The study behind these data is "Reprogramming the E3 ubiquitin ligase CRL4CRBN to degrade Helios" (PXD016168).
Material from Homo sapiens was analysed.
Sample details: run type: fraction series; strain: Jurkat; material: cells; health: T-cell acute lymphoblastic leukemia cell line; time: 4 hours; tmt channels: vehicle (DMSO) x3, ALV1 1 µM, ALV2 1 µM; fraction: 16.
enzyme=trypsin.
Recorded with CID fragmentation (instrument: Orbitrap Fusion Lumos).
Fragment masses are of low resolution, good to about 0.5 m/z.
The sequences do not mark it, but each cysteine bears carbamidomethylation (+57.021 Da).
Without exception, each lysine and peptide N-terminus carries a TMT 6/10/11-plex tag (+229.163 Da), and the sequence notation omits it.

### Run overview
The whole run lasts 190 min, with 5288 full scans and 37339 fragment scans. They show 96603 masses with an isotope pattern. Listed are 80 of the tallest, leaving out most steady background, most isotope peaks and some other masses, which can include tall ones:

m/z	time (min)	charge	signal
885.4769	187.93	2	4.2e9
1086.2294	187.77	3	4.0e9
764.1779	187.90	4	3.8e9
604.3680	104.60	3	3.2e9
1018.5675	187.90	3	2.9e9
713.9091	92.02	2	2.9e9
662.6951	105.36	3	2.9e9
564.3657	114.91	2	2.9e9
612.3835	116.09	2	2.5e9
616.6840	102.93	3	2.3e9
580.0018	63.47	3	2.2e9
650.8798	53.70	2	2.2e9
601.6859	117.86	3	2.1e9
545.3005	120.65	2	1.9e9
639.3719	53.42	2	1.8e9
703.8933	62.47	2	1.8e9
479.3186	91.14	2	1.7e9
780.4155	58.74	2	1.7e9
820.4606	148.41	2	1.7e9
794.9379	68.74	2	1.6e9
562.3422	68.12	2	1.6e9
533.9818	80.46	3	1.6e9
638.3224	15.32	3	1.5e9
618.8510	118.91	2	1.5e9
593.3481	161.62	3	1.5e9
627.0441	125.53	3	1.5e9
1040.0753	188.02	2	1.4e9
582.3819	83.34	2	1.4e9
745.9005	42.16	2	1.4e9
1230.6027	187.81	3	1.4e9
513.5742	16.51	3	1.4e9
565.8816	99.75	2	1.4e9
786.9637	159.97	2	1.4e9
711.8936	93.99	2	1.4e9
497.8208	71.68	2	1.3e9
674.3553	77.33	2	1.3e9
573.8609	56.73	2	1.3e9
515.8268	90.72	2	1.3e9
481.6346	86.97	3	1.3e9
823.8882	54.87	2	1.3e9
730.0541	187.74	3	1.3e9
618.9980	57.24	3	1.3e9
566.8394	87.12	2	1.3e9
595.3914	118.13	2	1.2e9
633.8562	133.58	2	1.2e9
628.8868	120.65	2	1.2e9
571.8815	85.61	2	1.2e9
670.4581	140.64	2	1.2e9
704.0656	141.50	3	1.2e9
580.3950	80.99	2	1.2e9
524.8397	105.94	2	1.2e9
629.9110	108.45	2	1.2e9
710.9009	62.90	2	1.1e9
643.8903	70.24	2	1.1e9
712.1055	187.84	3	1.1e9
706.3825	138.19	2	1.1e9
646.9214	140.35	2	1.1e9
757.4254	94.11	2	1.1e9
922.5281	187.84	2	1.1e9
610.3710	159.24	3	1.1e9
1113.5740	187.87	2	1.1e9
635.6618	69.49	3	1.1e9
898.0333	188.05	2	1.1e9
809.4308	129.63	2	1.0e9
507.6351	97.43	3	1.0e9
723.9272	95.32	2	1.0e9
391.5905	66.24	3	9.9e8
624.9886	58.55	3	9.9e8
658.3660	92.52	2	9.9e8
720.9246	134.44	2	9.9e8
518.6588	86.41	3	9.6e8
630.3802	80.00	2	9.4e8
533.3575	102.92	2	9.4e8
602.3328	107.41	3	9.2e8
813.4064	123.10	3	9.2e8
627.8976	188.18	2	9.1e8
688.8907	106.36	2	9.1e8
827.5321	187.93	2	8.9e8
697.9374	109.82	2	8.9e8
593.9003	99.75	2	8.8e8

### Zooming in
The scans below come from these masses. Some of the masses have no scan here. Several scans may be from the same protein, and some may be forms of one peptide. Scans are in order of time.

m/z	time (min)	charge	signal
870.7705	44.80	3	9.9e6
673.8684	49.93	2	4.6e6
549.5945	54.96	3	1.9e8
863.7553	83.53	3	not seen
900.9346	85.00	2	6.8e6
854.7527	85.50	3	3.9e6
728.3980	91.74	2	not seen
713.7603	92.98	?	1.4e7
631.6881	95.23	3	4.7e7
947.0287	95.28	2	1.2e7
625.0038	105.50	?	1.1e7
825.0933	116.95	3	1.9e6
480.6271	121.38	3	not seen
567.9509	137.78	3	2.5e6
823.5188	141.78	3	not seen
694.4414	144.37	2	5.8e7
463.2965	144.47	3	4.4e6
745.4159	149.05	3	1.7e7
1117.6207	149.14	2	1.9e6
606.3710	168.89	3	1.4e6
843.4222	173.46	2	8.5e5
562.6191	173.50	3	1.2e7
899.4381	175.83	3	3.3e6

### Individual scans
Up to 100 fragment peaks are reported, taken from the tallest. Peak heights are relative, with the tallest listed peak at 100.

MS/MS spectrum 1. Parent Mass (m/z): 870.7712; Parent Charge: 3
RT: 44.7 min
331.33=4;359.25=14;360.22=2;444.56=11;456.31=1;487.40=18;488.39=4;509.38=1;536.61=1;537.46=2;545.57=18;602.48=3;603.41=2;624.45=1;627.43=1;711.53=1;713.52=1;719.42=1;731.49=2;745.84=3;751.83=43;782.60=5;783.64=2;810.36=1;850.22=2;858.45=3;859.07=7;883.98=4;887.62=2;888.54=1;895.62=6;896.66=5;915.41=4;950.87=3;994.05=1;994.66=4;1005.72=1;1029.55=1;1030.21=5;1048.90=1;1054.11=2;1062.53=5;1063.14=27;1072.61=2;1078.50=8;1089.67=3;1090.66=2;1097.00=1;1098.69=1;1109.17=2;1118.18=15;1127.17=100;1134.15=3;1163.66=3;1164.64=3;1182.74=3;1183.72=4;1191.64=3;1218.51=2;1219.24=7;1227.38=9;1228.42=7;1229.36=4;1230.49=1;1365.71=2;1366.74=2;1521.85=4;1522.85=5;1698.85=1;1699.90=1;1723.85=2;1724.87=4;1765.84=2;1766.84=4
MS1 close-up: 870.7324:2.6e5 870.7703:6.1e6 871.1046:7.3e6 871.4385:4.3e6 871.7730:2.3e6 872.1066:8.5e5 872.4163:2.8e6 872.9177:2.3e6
Best hit: EPPASALPGSQAADSDREDAAVAR
Match probability: 0.99
Other possibilities: none close
Protein: snRNA-activating protein complex subunit 3 (SNAPC3, Q92966)
Peak labels:
- y5, 487.40
- y6, 602.48
- y8^2, 444.56
- y10, 1089.67
- y10^2, 545.57
- y17^2, 858.45
- y18^2, 915.41
- y19^2, 950.87
- y22^2, 1078.50
- y23^3, 751.83
- b1, 359.25
- b6, 782.60
- b7, 895.62
- b14, 1521.85
- b19^2, 1062.53
- a1, 331.33
- b1 M+1, 360.22
- y5 M+1, 488.39
- b6 M+1, 783.64
- b7 M+1, 896.66
- y10 M+1, 1090.66

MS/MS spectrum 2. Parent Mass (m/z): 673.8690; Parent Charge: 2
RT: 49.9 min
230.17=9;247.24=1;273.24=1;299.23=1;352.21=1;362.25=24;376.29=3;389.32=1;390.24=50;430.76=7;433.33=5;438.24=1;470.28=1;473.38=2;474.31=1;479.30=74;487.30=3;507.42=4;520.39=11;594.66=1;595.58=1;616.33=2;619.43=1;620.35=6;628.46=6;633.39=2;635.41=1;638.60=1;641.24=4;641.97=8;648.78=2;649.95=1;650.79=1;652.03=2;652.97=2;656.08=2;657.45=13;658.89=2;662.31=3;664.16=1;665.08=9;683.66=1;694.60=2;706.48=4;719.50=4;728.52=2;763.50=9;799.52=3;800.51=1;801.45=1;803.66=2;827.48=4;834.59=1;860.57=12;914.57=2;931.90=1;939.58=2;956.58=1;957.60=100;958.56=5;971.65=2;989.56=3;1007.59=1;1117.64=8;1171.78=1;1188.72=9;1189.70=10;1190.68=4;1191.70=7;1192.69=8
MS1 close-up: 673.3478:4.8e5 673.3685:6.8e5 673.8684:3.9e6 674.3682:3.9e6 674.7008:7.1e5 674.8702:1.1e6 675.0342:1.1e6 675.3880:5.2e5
Best hit: CPPGWSGK
Match probability: 0.99
Other possibilities: none close
Protein: Neurogenic locus notch homolog protein 1 (NOTCH1, P46531)
Peak labels:
- y1, 376.29
- y2, 433.33
- y3, 520.39
- y4, 706.48
- y5, 763.50
- y6, 860.57
- y6^2, 430.76
- y7, 957.60
- y7^2, 479.30
- b1, 390.24
- b2, 487.30
- b4, 641.24
- b5, 827.48
- b7, 971.65
- y7-18, 939.58
- a1, 362.25
- a5, 799.52
- precursor-18^2, 665.08
- y7 M+1, 958.56

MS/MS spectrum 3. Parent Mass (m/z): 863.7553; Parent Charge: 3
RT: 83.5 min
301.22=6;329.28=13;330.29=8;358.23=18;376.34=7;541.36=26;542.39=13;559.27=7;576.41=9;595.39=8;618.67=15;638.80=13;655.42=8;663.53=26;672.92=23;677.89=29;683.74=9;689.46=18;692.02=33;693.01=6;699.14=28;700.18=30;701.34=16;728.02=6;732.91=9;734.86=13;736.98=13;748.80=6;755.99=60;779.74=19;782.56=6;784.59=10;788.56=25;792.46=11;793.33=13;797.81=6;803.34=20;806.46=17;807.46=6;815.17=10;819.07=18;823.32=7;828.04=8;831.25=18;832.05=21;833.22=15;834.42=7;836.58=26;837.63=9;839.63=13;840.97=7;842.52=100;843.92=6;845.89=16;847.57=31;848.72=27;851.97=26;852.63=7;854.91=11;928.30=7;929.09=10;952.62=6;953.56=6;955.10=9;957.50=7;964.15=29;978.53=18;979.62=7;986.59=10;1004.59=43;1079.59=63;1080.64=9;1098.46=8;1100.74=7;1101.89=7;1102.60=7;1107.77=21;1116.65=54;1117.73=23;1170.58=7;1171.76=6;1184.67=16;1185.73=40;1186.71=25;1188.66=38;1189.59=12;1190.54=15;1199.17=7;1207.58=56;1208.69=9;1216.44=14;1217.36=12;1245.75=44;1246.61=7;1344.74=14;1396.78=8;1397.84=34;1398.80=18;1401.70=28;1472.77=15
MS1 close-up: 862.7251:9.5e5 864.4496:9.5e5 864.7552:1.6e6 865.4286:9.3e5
Best hit: QPYAVSELAGHQTS[+27.9949]AESWGTGR
Match probability: 0.85
Other possibilities: none close
Protein: Large ribosomal subunit protein uL4 (RPL4, P36578)
Peak labels:
- y5, 576.41
- y6, 663.53
- y7, 792.46
- y9, 978.53
- y10, 1079.59
- y11, 1207.58
- y12, 1344.74
- y12^2, 672.92
- y13, 1401.70
- y14, 1472.77
- y14^2, 736.98
- y15^2, 793.33
- y21^2, 1116.65
- b1, 358.23
- b4, 689.46
- b5, 788.56
- b7, 1004.59
- b9, 1188.66
- b10, 1245.75
- b11^2, 692.02
- b12^2, 755.99
- b13^2, 806.46
- b16^2, 964.15
- y11-17, 1190.54
- y14-18^2, 728.02
- y15-18^2, 784.59
- y21-18^2, 1107.77
- b16-18^2, 955.10
- b21-18^2, 1199.17
- a6, 847.57
- y19^2 or b7-18, 986.59
- y9 M+1, 979.62
- y10 M+1, 1080.64
- b9 M+1, 1189.59
- y11 M+1, 1208.69
- b10 M+1, 1246.61

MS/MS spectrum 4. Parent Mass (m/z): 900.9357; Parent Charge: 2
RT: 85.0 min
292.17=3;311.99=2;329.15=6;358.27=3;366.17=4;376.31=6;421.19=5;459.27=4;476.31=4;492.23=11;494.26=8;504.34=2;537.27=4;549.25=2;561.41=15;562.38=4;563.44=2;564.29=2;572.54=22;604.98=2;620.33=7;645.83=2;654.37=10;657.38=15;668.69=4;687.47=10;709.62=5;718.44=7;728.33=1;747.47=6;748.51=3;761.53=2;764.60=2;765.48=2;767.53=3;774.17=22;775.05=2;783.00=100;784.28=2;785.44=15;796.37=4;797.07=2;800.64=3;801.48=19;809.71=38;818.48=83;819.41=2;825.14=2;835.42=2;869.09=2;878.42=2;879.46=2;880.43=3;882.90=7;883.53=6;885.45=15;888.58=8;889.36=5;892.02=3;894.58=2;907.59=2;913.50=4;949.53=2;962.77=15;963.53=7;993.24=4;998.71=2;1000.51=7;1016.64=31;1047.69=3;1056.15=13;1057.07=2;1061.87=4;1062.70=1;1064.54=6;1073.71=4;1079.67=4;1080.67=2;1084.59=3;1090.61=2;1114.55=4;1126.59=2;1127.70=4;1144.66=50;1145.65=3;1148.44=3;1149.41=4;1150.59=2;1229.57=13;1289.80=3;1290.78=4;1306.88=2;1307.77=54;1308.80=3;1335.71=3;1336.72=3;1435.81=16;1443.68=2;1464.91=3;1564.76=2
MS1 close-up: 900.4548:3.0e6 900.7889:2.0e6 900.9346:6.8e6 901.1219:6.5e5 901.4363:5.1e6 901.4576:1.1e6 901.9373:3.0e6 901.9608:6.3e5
Best hit: QTIDNSQGAYQEAF
Match probability: 0.99
Other possibilities: none close
Protein: 14-3-3 protein theta (YWHAQ, P27348)
Peak labels:
- y3, 366.17
- y4, 494.26
- y5, 657.38
- y7, 785.44
- y8, 913.50
- y9, 1000.51
- y10, 1114.55
- y11, 1229.57
- b1, 358.27
- b2, 459.27
- b3, 572.54
- b4, 687.47
- b5, 801.48
- b6, 888.58
- b7, 1016.64
- b8, 1073.71
- b9, 1144.66
- b10, 1307.77
- b11, 1435.81
- y4-18, 476.31
- b9-17, 1127.70
- b10-18, 1289.80
- b10-17, 1290.78
- precursor-18^2, 892.02
- b9 M+1, 1145.65
- b10 M+1, 1308.80

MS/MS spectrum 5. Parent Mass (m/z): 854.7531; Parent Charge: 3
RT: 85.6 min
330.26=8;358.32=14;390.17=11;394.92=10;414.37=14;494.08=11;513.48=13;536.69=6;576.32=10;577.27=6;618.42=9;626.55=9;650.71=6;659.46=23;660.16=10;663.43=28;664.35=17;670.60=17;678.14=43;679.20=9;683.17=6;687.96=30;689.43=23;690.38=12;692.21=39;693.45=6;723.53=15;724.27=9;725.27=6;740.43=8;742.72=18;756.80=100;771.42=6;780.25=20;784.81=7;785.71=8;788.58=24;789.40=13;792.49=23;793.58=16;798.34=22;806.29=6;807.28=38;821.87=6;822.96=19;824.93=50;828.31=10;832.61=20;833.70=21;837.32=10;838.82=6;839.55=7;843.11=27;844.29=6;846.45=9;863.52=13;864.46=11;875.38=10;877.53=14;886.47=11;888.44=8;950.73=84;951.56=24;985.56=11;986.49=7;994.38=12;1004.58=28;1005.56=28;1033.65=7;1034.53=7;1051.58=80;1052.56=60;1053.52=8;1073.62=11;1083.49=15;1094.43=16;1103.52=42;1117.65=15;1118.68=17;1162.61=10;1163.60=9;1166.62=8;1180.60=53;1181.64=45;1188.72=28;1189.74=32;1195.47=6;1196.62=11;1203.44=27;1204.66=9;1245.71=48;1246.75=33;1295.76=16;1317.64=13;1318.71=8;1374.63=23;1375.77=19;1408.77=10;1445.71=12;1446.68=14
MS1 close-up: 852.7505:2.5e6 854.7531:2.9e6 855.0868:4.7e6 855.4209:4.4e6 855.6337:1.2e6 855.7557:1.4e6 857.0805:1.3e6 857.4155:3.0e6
Compared with scan 3, the neutral mass is about 27.01 Da lighter. Recurring here: that scan's b5, b7, b9, b10, b11^2, y5, y6 and y7. Shifted by that mass, divided by the ion's charge: that scan's b16^2 to 950.73, y11 to 1180.60, y12 to 1317.64, y12^2 to 659.46, y13 to 1374.63.
Best hit: QPYAVSELAGHQ[+0.9840]TSAESWGTGR
Match probability: 0.85
Other possibilities: none close
Protein: Large ribosomal subunit protein uL4 (RPL4, P36578)
Peak labels:
- y4, 390.17
- y5, 576.32
- y6, 663.43
- y7, 792.49
- y8, 863.52
- y10, 1051.58
- y11, 1180.60
- y12, 1317.64
- y12^2, 659.46
- y13, 1374.63
- y13^2, 687.96
- y14, 1445.71
- y14^2, 723.53
- y15^2, 780.25
- b1, 358.32
- b3, 618.42
- b4, 689.43
- b5, 788.58
- b7, 1004.58
- b8, 1117.65
- b9, 1188.72
- b10, 1245.71
- b11^2, 692.21
- b12^2, 756.80
- b13^2, 807.28
- b16^2, 950.73
- b17^2, 994.38
- y8-17, 846.45
- y10-18, 1033.65
- y10-17, 1034.53
- b11-18^2, 683.17
- a1, 330.26
- b4 M+1, 690.38
- b5 M+1, 789.40
- y10 M+1, 1052.56
- y11 M+1, 1181.64
- b10 M+1, 1246.75
- y12 M+1, 1318.71
- y13 M+1, 1375.77

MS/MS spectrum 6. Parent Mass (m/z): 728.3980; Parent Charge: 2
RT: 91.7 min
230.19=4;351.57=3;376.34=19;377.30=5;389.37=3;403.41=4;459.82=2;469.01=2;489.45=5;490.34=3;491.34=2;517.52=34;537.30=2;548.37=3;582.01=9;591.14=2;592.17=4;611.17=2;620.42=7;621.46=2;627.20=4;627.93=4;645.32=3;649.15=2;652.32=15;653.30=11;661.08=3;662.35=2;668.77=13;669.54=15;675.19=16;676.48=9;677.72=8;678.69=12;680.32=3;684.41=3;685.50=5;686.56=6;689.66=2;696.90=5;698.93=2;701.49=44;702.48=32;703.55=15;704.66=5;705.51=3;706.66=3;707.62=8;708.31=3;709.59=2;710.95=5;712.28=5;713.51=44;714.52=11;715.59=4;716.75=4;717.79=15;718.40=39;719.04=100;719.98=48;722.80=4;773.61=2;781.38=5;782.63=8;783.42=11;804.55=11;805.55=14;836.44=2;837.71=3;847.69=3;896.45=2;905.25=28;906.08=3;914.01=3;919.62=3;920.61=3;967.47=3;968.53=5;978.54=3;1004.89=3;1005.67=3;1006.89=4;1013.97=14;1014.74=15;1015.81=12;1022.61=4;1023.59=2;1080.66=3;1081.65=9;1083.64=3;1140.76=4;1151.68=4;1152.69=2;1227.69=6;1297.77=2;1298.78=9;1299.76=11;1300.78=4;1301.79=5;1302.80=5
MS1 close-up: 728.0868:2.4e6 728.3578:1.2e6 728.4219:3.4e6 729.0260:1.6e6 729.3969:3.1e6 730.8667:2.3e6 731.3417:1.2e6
Best hit: SGYDEWIK
Match probability: 0.90
Other possibilities: none close
Protein: a variant or close relative of AT-rich interactive domain-containing protein 4B (ARID4B, Q4LE39)
Peak labels:
- y1, 376.34
- y2, 489.45
- y3, 675.19
- y4, 804.55
- y5, 919.62
- b3, 537.30
- b4, 652.32
- b5, 781.38
- b6, 967.47
- b7, 1080.66
- precursor-18^2, 719.04
- y1 M+1, 377.30

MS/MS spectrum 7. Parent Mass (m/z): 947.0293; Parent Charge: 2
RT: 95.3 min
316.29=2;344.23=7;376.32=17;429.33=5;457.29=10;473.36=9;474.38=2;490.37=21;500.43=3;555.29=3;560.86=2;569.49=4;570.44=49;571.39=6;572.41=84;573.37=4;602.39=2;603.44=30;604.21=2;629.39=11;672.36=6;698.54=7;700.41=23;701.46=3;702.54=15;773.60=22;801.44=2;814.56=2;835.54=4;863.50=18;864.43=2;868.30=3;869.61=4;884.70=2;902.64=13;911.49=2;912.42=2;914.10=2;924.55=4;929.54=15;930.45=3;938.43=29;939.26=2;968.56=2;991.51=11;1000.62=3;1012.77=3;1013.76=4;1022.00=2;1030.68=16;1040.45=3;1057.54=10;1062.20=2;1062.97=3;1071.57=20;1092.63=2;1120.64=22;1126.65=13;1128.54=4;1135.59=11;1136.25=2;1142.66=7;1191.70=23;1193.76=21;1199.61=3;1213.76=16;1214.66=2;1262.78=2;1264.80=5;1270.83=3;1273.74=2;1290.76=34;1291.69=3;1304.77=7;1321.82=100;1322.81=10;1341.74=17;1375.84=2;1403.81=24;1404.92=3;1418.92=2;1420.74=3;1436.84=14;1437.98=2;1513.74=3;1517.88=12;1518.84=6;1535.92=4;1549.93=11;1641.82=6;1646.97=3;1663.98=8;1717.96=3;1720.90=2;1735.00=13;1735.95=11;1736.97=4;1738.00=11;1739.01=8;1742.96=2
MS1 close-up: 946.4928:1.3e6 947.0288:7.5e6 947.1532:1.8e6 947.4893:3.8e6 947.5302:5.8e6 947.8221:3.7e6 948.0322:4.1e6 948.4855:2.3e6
Best hit: NLDGAYQEAVINK
Match probability: 0.99
Other possibilities: none close
Protein: AT-rich interactive domain-containing protein 4B (ARID4B, Q4LE39)
Peak labels:
- y1, 376.32
- y2, 490.37
- y3, 603.44
- y4, 702.54
- y5, 773.60
- y6, 902.64
- y7, 1030.68
- y8, 1193.76
- y9, 1264.80
- y10, 1321.82
- y11, 1436.84
- y12, 1549.93
- b1, 344.23
- b2, 457.29
- b3, 572.41
- b4, 629.39
- b5, 700.41
- b6, 863.50
- b7, 991.51
- b8, 1120.64
- b9, 1191.70
- b10, 1290.76
- b11, 1403.81
- b12, 1517.88
- y2-17, 473.36
- y6-18, 884.70
- y7-18, 1012.77
- y10-17, 1304.77
- y11-18, 1418.92
- b3-17, 555.29
- b10-17, 1273.74
- a1, 316.29
- a2, 429.33
- a5, 672.36
- a6, 835.54
- a10, 1262.78
- precursor-18^2, 938.43
- y2-17 M+1, 474.38
- b3 M+1, 573.37
- b5 M+1, 701.46
- b6 M+1, 864.43
- b10 M+1, 1291.69
- y10 M+1, 1322.81
- b11 M+1, 1404.92
- y11 M+1, 1437.98
- b12 M+1, 1518.84

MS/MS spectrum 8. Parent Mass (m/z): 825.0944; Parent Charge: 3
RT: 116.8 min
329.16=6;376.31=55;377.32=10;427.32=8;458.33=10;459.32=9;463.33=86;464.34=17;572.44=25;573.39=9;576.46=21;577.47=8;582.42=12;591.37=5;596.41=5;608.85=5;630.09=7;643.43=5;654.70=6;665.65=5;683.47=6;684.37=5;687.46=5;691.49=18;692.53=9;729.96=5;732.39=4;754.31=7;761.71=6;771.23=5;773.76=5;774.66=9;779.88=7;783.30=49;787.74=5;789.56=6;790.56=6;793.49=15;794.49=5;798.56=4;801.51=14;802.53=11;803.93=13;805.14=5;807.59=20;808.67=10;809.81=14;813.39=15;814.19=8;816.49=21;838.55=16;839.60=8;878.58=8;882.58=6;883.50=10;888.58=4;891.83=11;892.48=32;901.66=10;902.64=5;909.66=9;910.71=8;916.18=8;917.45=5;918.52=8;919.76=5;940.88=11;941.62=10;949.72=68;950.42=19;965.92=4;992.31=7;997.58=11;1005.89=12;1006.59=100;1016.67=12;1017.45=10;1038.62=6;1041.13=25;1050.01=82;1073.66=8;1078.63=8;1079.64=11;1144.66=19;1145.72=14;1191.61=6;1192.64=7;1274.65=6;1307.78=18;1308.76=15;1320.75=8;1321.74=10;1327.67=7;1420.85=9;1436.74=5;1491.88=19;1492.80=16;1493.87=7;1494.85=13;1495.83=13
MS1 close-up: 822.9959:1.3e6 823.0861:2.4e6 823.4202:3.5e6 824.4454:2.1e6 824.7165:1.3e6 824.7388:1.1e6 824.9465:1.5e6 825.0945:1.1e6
Compared with scan 4, the neutral mass is about 672.40 Da heavier. Recurring here: scan 4's b3, b4, b5, b6, b7, b8, b9 and b10. Moved by the same mass: that scan's y3 to 1038.62 (y7 here).
Best hit: QTIDNSQGAYQEAFDISK
Match probability: 0.99
Other possibilities: none close
Protein: 14-3-3 protein theta (YWHAQ, P27348)
Peak labels:
- y1, 376.31
- y2, 463.33
- y3, 576.46
- y4, 691.49
- y5, 838.55
- y6, 909.66
- y7, 1038.62
- y9^2, 665.65
- y12^2, 793.49
- b3, 572.44
- b4, 687.46
- b5, 801.51
- b6, 888.58
- b7, 1016.67
- b8, 1073.66
- b9, 1144.66
- b10, 1307.78
- b12^2, 783.30
- b15^2, 949.72
- y1 M+1, 377.32
- y2 M+1, 464.34
- b3 M+1, 573.39
- y3 M+1, 577.47
- y4 M+1, 692.53
- y5 M+1, 839.60
- b9 M+1, 1145.72
- b10 M+1, 1308.76

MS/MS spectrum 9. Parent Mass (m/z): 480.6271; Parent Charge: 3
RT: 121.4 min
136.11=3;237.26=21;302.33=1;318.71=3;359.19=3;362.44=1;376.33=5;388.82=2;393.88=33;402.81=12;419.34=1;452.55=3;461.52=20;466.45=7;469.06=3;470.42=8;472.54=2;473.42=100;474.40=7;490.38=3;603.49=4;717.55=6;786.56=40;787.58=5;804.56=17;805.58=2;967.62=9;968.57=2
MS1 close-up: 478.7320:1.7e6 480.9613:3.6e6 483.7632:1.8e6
Best hit: FIINSYPK
Match probability: 0.99
Other possibilities: none close
Protein: Small ribosomal subunit protein mS39 (PTCD3, Q96EY7)
Peak labels:
- y1, 376.33
- y2, 473.42
- y2^2, 237.26
- y3^2, 318.71
- b2, 490.38
- b3, 603.49
- b4, 717.55
- b5, 804.56
- b5^2, 402.81
- b6, 967.62
- b5-18, 786.56
- b5-18^2, 393.88
- immonium Y, 136.11
- y2 M+1, 474.40
- b5-18 M+1, 787.58
- b5 M+1, 805.58
- b6 M+1, 968.57

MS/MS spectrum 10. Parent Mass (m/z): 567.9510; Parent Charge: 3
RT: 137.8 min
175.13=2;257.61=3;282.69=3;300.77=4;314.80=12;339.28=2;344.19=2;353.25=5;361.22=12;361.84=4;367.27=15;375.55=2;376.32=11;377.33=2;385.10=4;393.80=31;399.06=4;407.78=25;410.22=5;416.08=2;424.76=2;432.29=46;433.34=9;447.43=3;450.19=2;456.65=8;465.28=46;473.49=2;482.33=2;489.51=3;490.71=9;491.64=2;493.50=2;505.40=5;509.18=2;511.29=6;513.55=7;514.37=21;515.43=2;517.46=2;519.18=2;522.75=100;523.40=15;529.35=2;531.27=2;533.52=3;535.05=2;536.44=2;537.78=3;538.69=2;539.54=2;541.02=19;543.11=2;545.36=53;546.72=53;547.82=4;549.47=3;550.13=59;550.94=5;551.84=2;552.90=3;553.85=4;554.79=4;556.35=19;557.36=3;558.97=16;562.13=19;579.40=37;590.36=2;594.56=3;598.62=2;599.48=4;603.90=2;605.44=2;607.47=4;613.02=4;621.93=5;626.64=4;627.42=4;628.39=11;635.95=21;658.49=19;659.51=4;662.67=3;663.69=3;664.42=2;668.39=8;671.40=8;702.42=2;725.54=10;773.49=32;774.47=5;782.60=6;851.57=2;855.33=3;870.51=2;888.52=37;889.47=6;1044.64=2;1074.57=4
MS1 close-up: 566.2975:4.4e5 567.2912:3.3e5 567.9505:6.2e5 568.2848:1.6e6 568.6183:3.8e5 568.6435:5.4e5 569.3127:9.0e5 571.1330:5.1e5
Best hit: HM[+15.9949]NWDDLLAWR
Match probability: 0.99
Other possibilities: none close
Protein: Ribosomal protein S6 kinase beta-2 (RPS6KB2, Q9UBS0)
Peak labels:
- y2, 361.22
- y3, 432.29
- y4, 545.36
- y5, 658.49
- y6, 773.49
- y7, 888.52
- y8, 1074.57
- y8^2, 537.78
- y10^2, 668.39
- b1, 367.27
- b3, 628.39
- b3^2, 314.80
- b4^2, 407.78
- b5^2, 465.28
- b6, 1044.64
- b6^2, 522.75
- b7^2, 579.40
- b8^2, 635.95
- b9^2, 671.40
- precursor-18^3, 562.13
- y3 M+1, 433.34
- y5 M+1, 659.51
- y6 M+1, 774.47
- y7 M+1, 889.47

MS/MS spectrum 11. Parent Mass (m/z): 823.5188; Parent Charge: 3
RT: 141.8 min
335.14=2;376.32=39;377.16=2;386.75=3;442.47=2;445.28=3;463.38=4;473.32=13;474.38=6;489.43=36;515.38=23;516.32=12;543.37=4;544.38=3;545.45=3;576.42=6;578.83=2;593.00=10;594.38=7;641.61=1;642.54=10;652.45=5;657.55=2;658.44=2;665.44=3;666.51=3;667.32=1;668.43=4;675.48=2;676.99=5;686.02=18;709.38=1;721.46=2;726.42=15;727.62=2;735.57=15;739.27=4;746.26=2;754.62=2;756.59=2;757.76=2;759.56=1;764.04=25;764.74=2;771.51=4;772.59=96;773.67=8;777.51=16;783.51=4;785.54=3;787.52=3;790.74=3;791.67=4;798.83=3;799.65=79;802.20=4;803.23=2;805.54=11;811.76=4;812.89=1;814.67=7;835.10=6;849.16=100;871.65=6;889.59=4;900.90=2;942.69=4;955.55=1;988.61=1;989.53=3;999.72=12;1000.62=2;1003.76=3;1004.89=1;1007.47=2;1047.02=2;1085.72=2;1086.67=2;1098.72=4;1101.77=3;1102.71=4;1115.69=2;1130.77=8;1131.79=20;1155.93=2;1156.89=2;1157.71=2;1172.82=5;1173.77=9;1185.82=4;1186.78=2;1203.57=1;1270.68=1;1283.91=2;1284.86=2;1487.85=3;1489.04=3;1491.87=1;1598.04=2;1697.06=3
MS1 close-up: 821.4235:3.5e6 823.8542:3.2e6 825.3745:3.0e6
Best hit: QSSKPVVVSVGAVPVLSK
Match probability: 0.99
Other possibilities: none close
Protein: Selenocysteine insertion sequence-binding protein 2 (SECISBP2, Q96T21)
Peak labels:
- y1, 376.32
- y2, 463.38
- y3, 576.42
- y5, 772.59
- y6, 871.65
- y7, 942.69
- y8, 999.72
- y9, 1098.72
- y10, 1185.82
- y11, 1284.86
- b4, 889.59
- b6, 1085.72
- b6^2, 543.37
- b7^2, 593.00
- b8, 1283.91
- b8^2, 642.54
- b9^2, 686.02
- b10^2, 735.57
- b11^2, 764.04
- b12, 1598.04
- b12^2, 799.65
- b13, 1697.06
- b13^2, 849.16
- y4-18, 657.55
- b3-17, 515.38
- b9-18^2, 676.99
- b10-18^2, 726.42
- y1 M+1, 377.16
- y5 M+1, 773.67
- y8 M+1, 1000.62
- y10 M+1, 1186.78

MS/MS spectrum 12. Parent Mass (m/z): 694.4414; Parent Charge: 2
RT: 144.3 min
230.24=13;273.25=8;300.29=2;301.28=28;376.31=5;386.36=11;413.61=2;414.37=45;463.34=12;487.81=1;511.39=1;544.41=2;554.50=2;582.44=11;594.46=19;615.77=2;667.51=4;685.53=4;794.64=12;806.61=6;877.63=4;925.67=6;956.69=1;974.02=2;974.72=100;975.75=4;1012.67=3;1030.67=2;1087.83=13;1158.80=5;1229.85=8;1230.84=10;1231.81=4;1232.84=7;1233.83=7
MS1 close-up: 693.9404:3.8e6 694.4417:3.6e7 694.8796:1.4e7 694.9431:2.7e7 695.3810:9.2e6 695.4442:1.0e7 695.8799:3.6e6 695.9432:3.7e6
Best hit: ALPALVMSK
Match probability: 0.99
Other possibilities: none close
Protein: Large ribosomal subunit protein uL4 (RPL4, P36578)
Peak labels:
- y1, 376.31
- y2, 463.34
- y3, 594.46
- y5, 806.61
- y6, 877.63
- y7, 974.72
- y8, 1087.83
- y8^2, 544.41
- b1, 301.28
- b2, 414.37
- b3, 511.39
- b4, 582.44
- b6, 794.64
- b7, 925.67
- b8, 1012.67
- y7-18, 956.69
- a1, 273.25
- a2, 386.36
- a5, 667.51
- precursor-18^2, 685.53
- y7 M+1, 975.75

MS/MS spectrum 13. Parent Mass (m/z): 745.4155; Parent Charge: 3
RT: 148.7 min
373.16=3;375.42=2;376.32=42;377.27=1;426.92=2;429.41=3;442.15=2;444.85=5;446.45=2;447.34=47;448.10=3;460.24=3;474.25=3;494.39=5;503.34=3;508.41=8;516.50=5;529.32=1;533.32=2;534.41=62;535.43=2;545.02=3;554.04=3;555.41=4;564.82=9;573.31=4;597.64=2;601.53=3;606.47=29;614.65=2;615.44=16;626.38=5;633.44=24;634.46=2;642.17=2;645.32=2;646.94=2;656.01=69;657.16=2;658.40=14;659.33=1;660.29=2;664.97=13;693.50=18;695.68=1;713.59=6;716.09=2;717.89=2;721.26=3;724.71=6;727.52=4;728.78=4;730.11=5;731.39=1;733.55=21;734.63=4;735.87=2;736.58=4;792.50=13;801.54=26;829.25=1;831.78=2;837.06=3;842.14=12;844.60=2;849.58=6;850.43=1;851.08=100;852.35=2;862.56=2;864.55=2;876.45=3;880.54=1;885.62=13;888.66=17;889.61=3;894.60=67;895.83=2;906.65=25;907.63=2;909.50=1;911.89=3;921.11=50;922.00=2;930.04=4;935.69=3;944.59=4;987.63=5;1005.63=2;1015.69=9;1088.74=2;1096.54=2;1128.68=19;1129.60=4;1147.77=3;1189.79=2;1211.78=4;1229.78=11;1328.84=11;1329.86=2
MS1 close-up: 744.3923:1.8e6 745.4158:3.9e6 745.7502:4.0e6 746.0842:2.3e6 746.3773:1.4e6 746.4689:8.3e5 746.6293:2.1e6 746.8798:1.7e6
Best hit: ALDEPPYLTVGTDVSAK
Match probability: 0.99
Other possibilities: none close
Protein: AT-rich interactive domain-containing protein 4B (ARID4B, Q4LE39)
Peak labels:
- y1, 376.32
- y2, 447.34
- y3, 534.41
- y4, 633.44
- y6, 849.58
- y7, 906.65
- y8, 1005.63
- y8^2, 503.34
- y9^2, 554.04
- b4, 658.40
- b7, 1015.69
- b7^2, 508.41
- b8, 1128.68
- b8^2, 564.82
- b9, 1229.78
- b10, 1328.84
- b10^2, 664.97
- b11^2, 693.50
- b13^2, 801.54
- b14^2, 851.08
- b15^2, 894.60
- b16^2, 930.04
- b9-18^2, 606.47
- b10-18^2, 656.01
- b13-18^2, 792.50
- b14-18^2, 842.14
- b15-18^2, 885.62
- b16-18^2, 921.11
- a5, 727.52
- b9^2 or y4-18, 615.44
- y1 M+1, 377.27
- y3 M+1, 535.43
- y4 M+1, 634.46
- b4 M+1, 659.33
- y6 M+1, 850.43
- y7 M+1, 907.63
- b8 M+1, 1129.60
- b10 M+1, 1329.86

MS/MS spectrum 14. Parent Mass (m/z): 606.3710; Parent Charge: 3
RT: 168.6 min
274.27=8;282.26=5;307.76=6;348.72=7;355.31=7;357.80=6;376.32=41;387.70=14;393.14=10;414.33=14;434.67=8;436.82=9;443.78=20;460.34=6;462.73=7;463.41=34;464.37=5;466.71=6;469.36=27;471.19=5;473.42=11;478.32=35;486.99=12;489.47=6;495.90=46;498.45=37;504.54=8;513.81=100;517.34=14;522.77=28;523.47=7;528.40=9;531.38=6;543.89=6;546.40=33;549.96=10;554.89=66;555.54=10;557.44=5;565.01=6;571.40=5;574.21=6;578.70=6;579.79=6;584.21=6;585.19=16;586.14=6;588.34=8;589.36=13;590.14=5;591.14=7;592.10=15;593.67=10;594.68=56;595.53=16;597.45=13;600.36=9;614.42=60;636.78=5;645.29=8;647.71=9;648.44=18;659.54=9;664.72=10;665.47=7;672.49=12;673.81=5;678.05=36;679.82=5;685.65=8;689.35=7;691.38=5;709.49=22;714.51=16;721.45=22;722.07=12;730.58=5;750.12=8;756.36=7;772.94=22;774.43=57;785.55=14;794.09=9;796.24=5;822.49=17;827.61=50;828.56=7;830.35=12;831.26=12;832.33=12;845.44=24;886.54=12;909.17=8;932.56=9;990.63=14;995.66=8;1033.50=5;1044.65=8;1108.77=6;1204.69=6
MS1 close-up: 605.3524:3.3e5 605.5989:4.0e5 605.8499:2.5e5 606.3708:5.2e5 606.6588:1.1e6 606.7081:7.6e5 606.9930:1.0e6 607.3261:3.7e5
Best hit: ALAASALPALVM[+15.9949]SK
Match probability: 0.99
Other possibilities: none close
Protein: Large ribosomal subunit protein uL4 (RPL4, P36578)
Peak labels:
- y1, 376.32
- y2, 463.41
- y4, 709.49
- y4^2, 355.31
- y5, 822.49
- y7, 990.63
- y7^2, 495.90
- b6, 714.51
- b7, 827.61
- b9, 995.66
- b9^2, 498.45
- b10, 1108.77
- b10^2, 554.89
- b12^2, 678.05
- b13^2, 721.45
- y7-18^2, 486.99
- a4, 528.40
- b2 or b7^2, 414.33
- y2 M+1, 464.37
- b7 M+1, 828.56

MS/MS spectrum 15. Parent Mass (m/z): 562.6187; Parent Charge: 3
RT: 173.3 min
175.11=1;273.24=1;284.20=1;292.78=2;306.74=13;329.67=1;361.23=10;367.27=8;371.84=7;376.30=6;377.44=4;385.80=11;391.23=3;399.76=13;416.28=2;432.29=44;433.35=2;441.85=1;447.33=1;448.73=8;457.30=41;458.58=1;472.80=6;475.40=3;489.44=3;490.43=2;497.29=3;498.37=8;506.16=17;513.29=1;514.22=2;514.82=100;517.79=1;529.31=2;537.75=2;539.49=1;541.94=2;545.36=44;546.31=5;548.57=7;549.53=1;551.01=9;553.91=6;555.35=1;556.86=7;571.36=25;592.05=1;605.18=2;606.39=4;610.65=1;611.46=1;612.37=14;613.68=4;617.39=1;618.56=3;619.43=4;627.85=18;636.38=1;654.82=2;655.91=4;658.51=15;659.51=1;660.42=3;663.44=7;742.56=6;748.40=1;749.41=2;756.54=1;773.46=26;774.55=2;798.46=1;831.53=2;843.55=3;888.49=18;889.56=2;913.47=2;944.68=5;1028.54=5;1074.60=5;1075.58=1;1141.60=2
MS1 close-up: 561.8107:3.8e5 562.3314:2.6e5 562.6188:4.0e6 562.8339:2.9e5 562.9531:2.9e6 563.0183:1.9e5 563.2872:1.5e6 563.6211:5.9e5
Relative to scan 10, this peptide measures about 16.00 Da lighter. Recurring here: scan 10's b1, y2, y3, y4, y5, y6, y7 and y8. Moved by the same mass, divided by the ion's charge: scan 10's b3 to 612.37, b3^2 to 306.74, b4^2 to 399.76, b5^2 to 457.30, b6 to 1028.54.
Best hit: HMNWDDLLAWR
Match probability: 0.99
Other possibilities: none close
Protein: Ribosomal protein S6 kinase beta-2 (RPS6KB2, Q9UBS0)
Peak labels:
- y2, 361.23
- y3, 432.29
- y4, 545.36
- y5, 658.51
- y6, 773.46
- y7, 888.49
- y8, 1074.60
- y10^2, 660.42
- b1, 367.27
- b2, 498.37
- b3, 612.37
- b3^2, 306.74
- b4^2, 399.76
- b5, 913.47
- b5^2, 457.30
- b6, 1028.54
- b6^2, 514.82
- b7, 1141.60
- b7^2, 571.36
- b8^2, 627.85
- b9^2, 663.44
- b6-18^2 or b6-17^2, 506.16
- y3 M+1, 433.35
- y4 M+1, 546.31
- y5 M+1, 659.51
- y6 M+1, 774.55
- y7 M+1, 889.56
- y8 M+1, 1075.58

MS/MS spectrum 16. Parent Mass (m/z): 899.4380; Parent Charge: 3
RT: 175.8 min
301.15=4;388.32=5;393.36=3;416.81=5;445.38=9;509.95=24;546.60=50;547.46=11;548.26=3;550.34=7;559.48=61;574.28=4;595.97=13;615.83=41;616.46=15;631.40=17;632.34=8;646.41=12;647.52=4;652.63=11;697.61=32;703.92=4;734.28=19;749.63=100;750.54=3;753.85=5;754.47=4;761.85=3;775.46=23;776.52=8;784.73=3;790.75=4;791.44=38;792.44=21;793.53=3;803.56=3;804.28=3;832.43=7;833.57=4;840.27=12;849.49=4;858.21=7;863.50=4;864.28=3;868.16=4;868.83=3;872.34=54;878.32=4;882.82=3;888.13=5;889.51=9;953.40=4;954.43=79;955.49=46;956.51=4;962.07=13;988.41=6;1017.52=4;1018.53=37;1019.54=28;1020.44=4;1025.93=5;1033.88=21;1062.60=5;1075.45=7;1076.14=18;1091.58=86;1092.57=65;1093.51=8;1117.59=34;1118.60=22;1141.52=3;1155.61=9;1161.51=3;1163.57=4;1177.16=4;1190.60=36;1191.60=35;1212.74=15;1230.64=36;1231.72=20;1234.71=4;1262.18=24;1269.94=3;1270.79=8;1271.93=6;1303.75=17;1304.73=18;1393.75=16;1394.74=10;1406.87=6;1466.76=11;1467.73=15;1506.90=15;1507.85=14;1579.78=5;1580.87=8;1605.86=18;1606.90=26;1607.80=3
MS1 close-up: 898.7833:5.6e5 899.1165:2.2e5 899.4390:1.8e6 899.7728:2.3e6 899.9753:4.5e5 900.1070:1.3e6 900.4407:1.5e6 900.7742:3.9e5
Best hit: DSDVEGGEVLYLVHYCGWNVR
Match probability: 0.99
Other possibilities: none close
Protein: AT-rich interactive domain-containing protein 4B (ARID4B, Q4LE39)
Peak labels:
- y3, 388.32
- y4, 574.28
- y5, 631.40
- y6, 791.44
- y7, 954.43
- y8, 1091.58
- y8^2, 546.60
- y9, 1190.60
- y9^2, 595.97
- y10, 1303.75
- y10^2, 652.63
- y11, 1466.76
- y11^2, 734.28
- y12, 1579.78
- y13^2, 840.27
- b4, 646.41
- b5, 775.46
- b6, 832.43
- b7, 889.51
- b7^2, 445.38
- b8, 1018.53
- b8^2, 509.95
- b9, 1117.59
- b9^2, 559.48
- b10, 1230.64
- b10^2, 615.83
- b11, 1393.75
- b11^2, 697.61
- b12, 1506.90
- b13, 1605.86
- b13^2, 803.56
- b14^2, 872.34
- b16^2, 1033.88
- y5 M+1, 632.34
- b4 M+1, 647.52
- b5 M+1, 776.52
- y6 M+1, 792.44
- b6 M+1, 833.57
- y7 M+1, 955.49
- b8 M+1, 1019.54
- y8 M+1, 1092.57
- b9 M+1, 1118.60
- b10 M+1, 1231.72
- b11 M+1, 1394.74
- b12 M+1, 1507.85

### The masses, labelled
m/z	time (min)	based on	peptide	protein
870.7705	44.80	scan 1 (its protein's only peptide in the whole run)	EPPASALPGSQAADSDREDAAVAR	SNAPC3 (rests on one peptide)
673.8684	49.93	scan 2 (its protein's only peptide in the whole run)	CPPGWSGK	NOTCH1 (rests on one peptide)
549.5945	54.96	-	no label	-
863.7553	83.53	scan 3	QPYAVSELAGHQTS[+27.9949]AESWGTGR	RPL4
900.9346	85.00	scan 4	QTIDNSQGAYQEAF	YWHAQ
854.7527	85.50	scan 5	QPYAVSELAGHQ[+0.9840]TSAESWGTGR	RPL4
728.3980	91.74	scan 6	SGYDEWIK	a variant or close relative of ARID4B
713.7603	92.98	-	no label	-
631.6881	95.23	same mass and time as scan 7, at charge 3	NLDGAYQEAVINK	ARID4B
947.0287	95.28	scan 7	NLDGAYQEAVINK	ARID4B
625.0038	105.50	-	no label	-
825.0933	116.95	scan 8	QTIDNSQGAYQEAFDISK	YWHAQ
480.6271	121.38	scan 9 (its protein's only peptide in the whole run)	FIINSYPK	PTCD3 (rests on one peptide)
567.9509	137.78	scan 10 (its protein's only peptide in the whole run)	HM[+15.9949]NWDDLLAWR	RPS6KB2 (rests on one peptide)
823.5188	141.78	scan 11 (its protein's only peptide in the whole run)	QSSKPVVVSVGAVPVLSK	SECISBP2 (rests on one peptide)
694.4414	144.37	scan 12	ALPALVMSK	RPL4
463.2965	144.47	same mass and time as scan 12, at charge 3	ALPALVMSK	RPL4
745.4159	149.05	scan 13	ALDEPPYLTVGTDVSAK	ARID4B
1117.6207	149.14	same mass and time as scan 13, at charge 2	ALDEPPYLTVGTDVSAK	ARID4B
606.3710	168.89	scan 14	ALAASALPALVM[+15.9949]SK	RPL4
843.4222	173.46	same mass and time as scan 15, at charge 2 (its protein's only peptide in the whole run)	HMNWDDLLAWR	RPS6KB2 (rests on one peptide)
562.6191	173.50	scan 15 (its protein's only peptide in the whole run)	HMNWDDLLAWR	RPS6KB2 (rests on one peptide)
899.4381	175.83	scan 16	DSDVEGGEVLYLVHYCGWNVR	ARID4B

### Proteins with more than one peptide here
- Scans 3, 5, 12 and 14: 3 peptides of Large ribosomal subunit protein uL4 (RPL4, P36578). These scans cover residues 50-71 and 127-140 of its 427 residues.
- Scans 4 and 8: 2 peptides of 14-3-3 protein theta (YWHAQ, P27348). These scans cover residues 140-157 of its 245 residues.
- Scans 6, 7, 13 and 16: 4 peptides of AT-rich interactive domain-containing protein 4B (ARID4B, Q4LE39) or of its close relatives.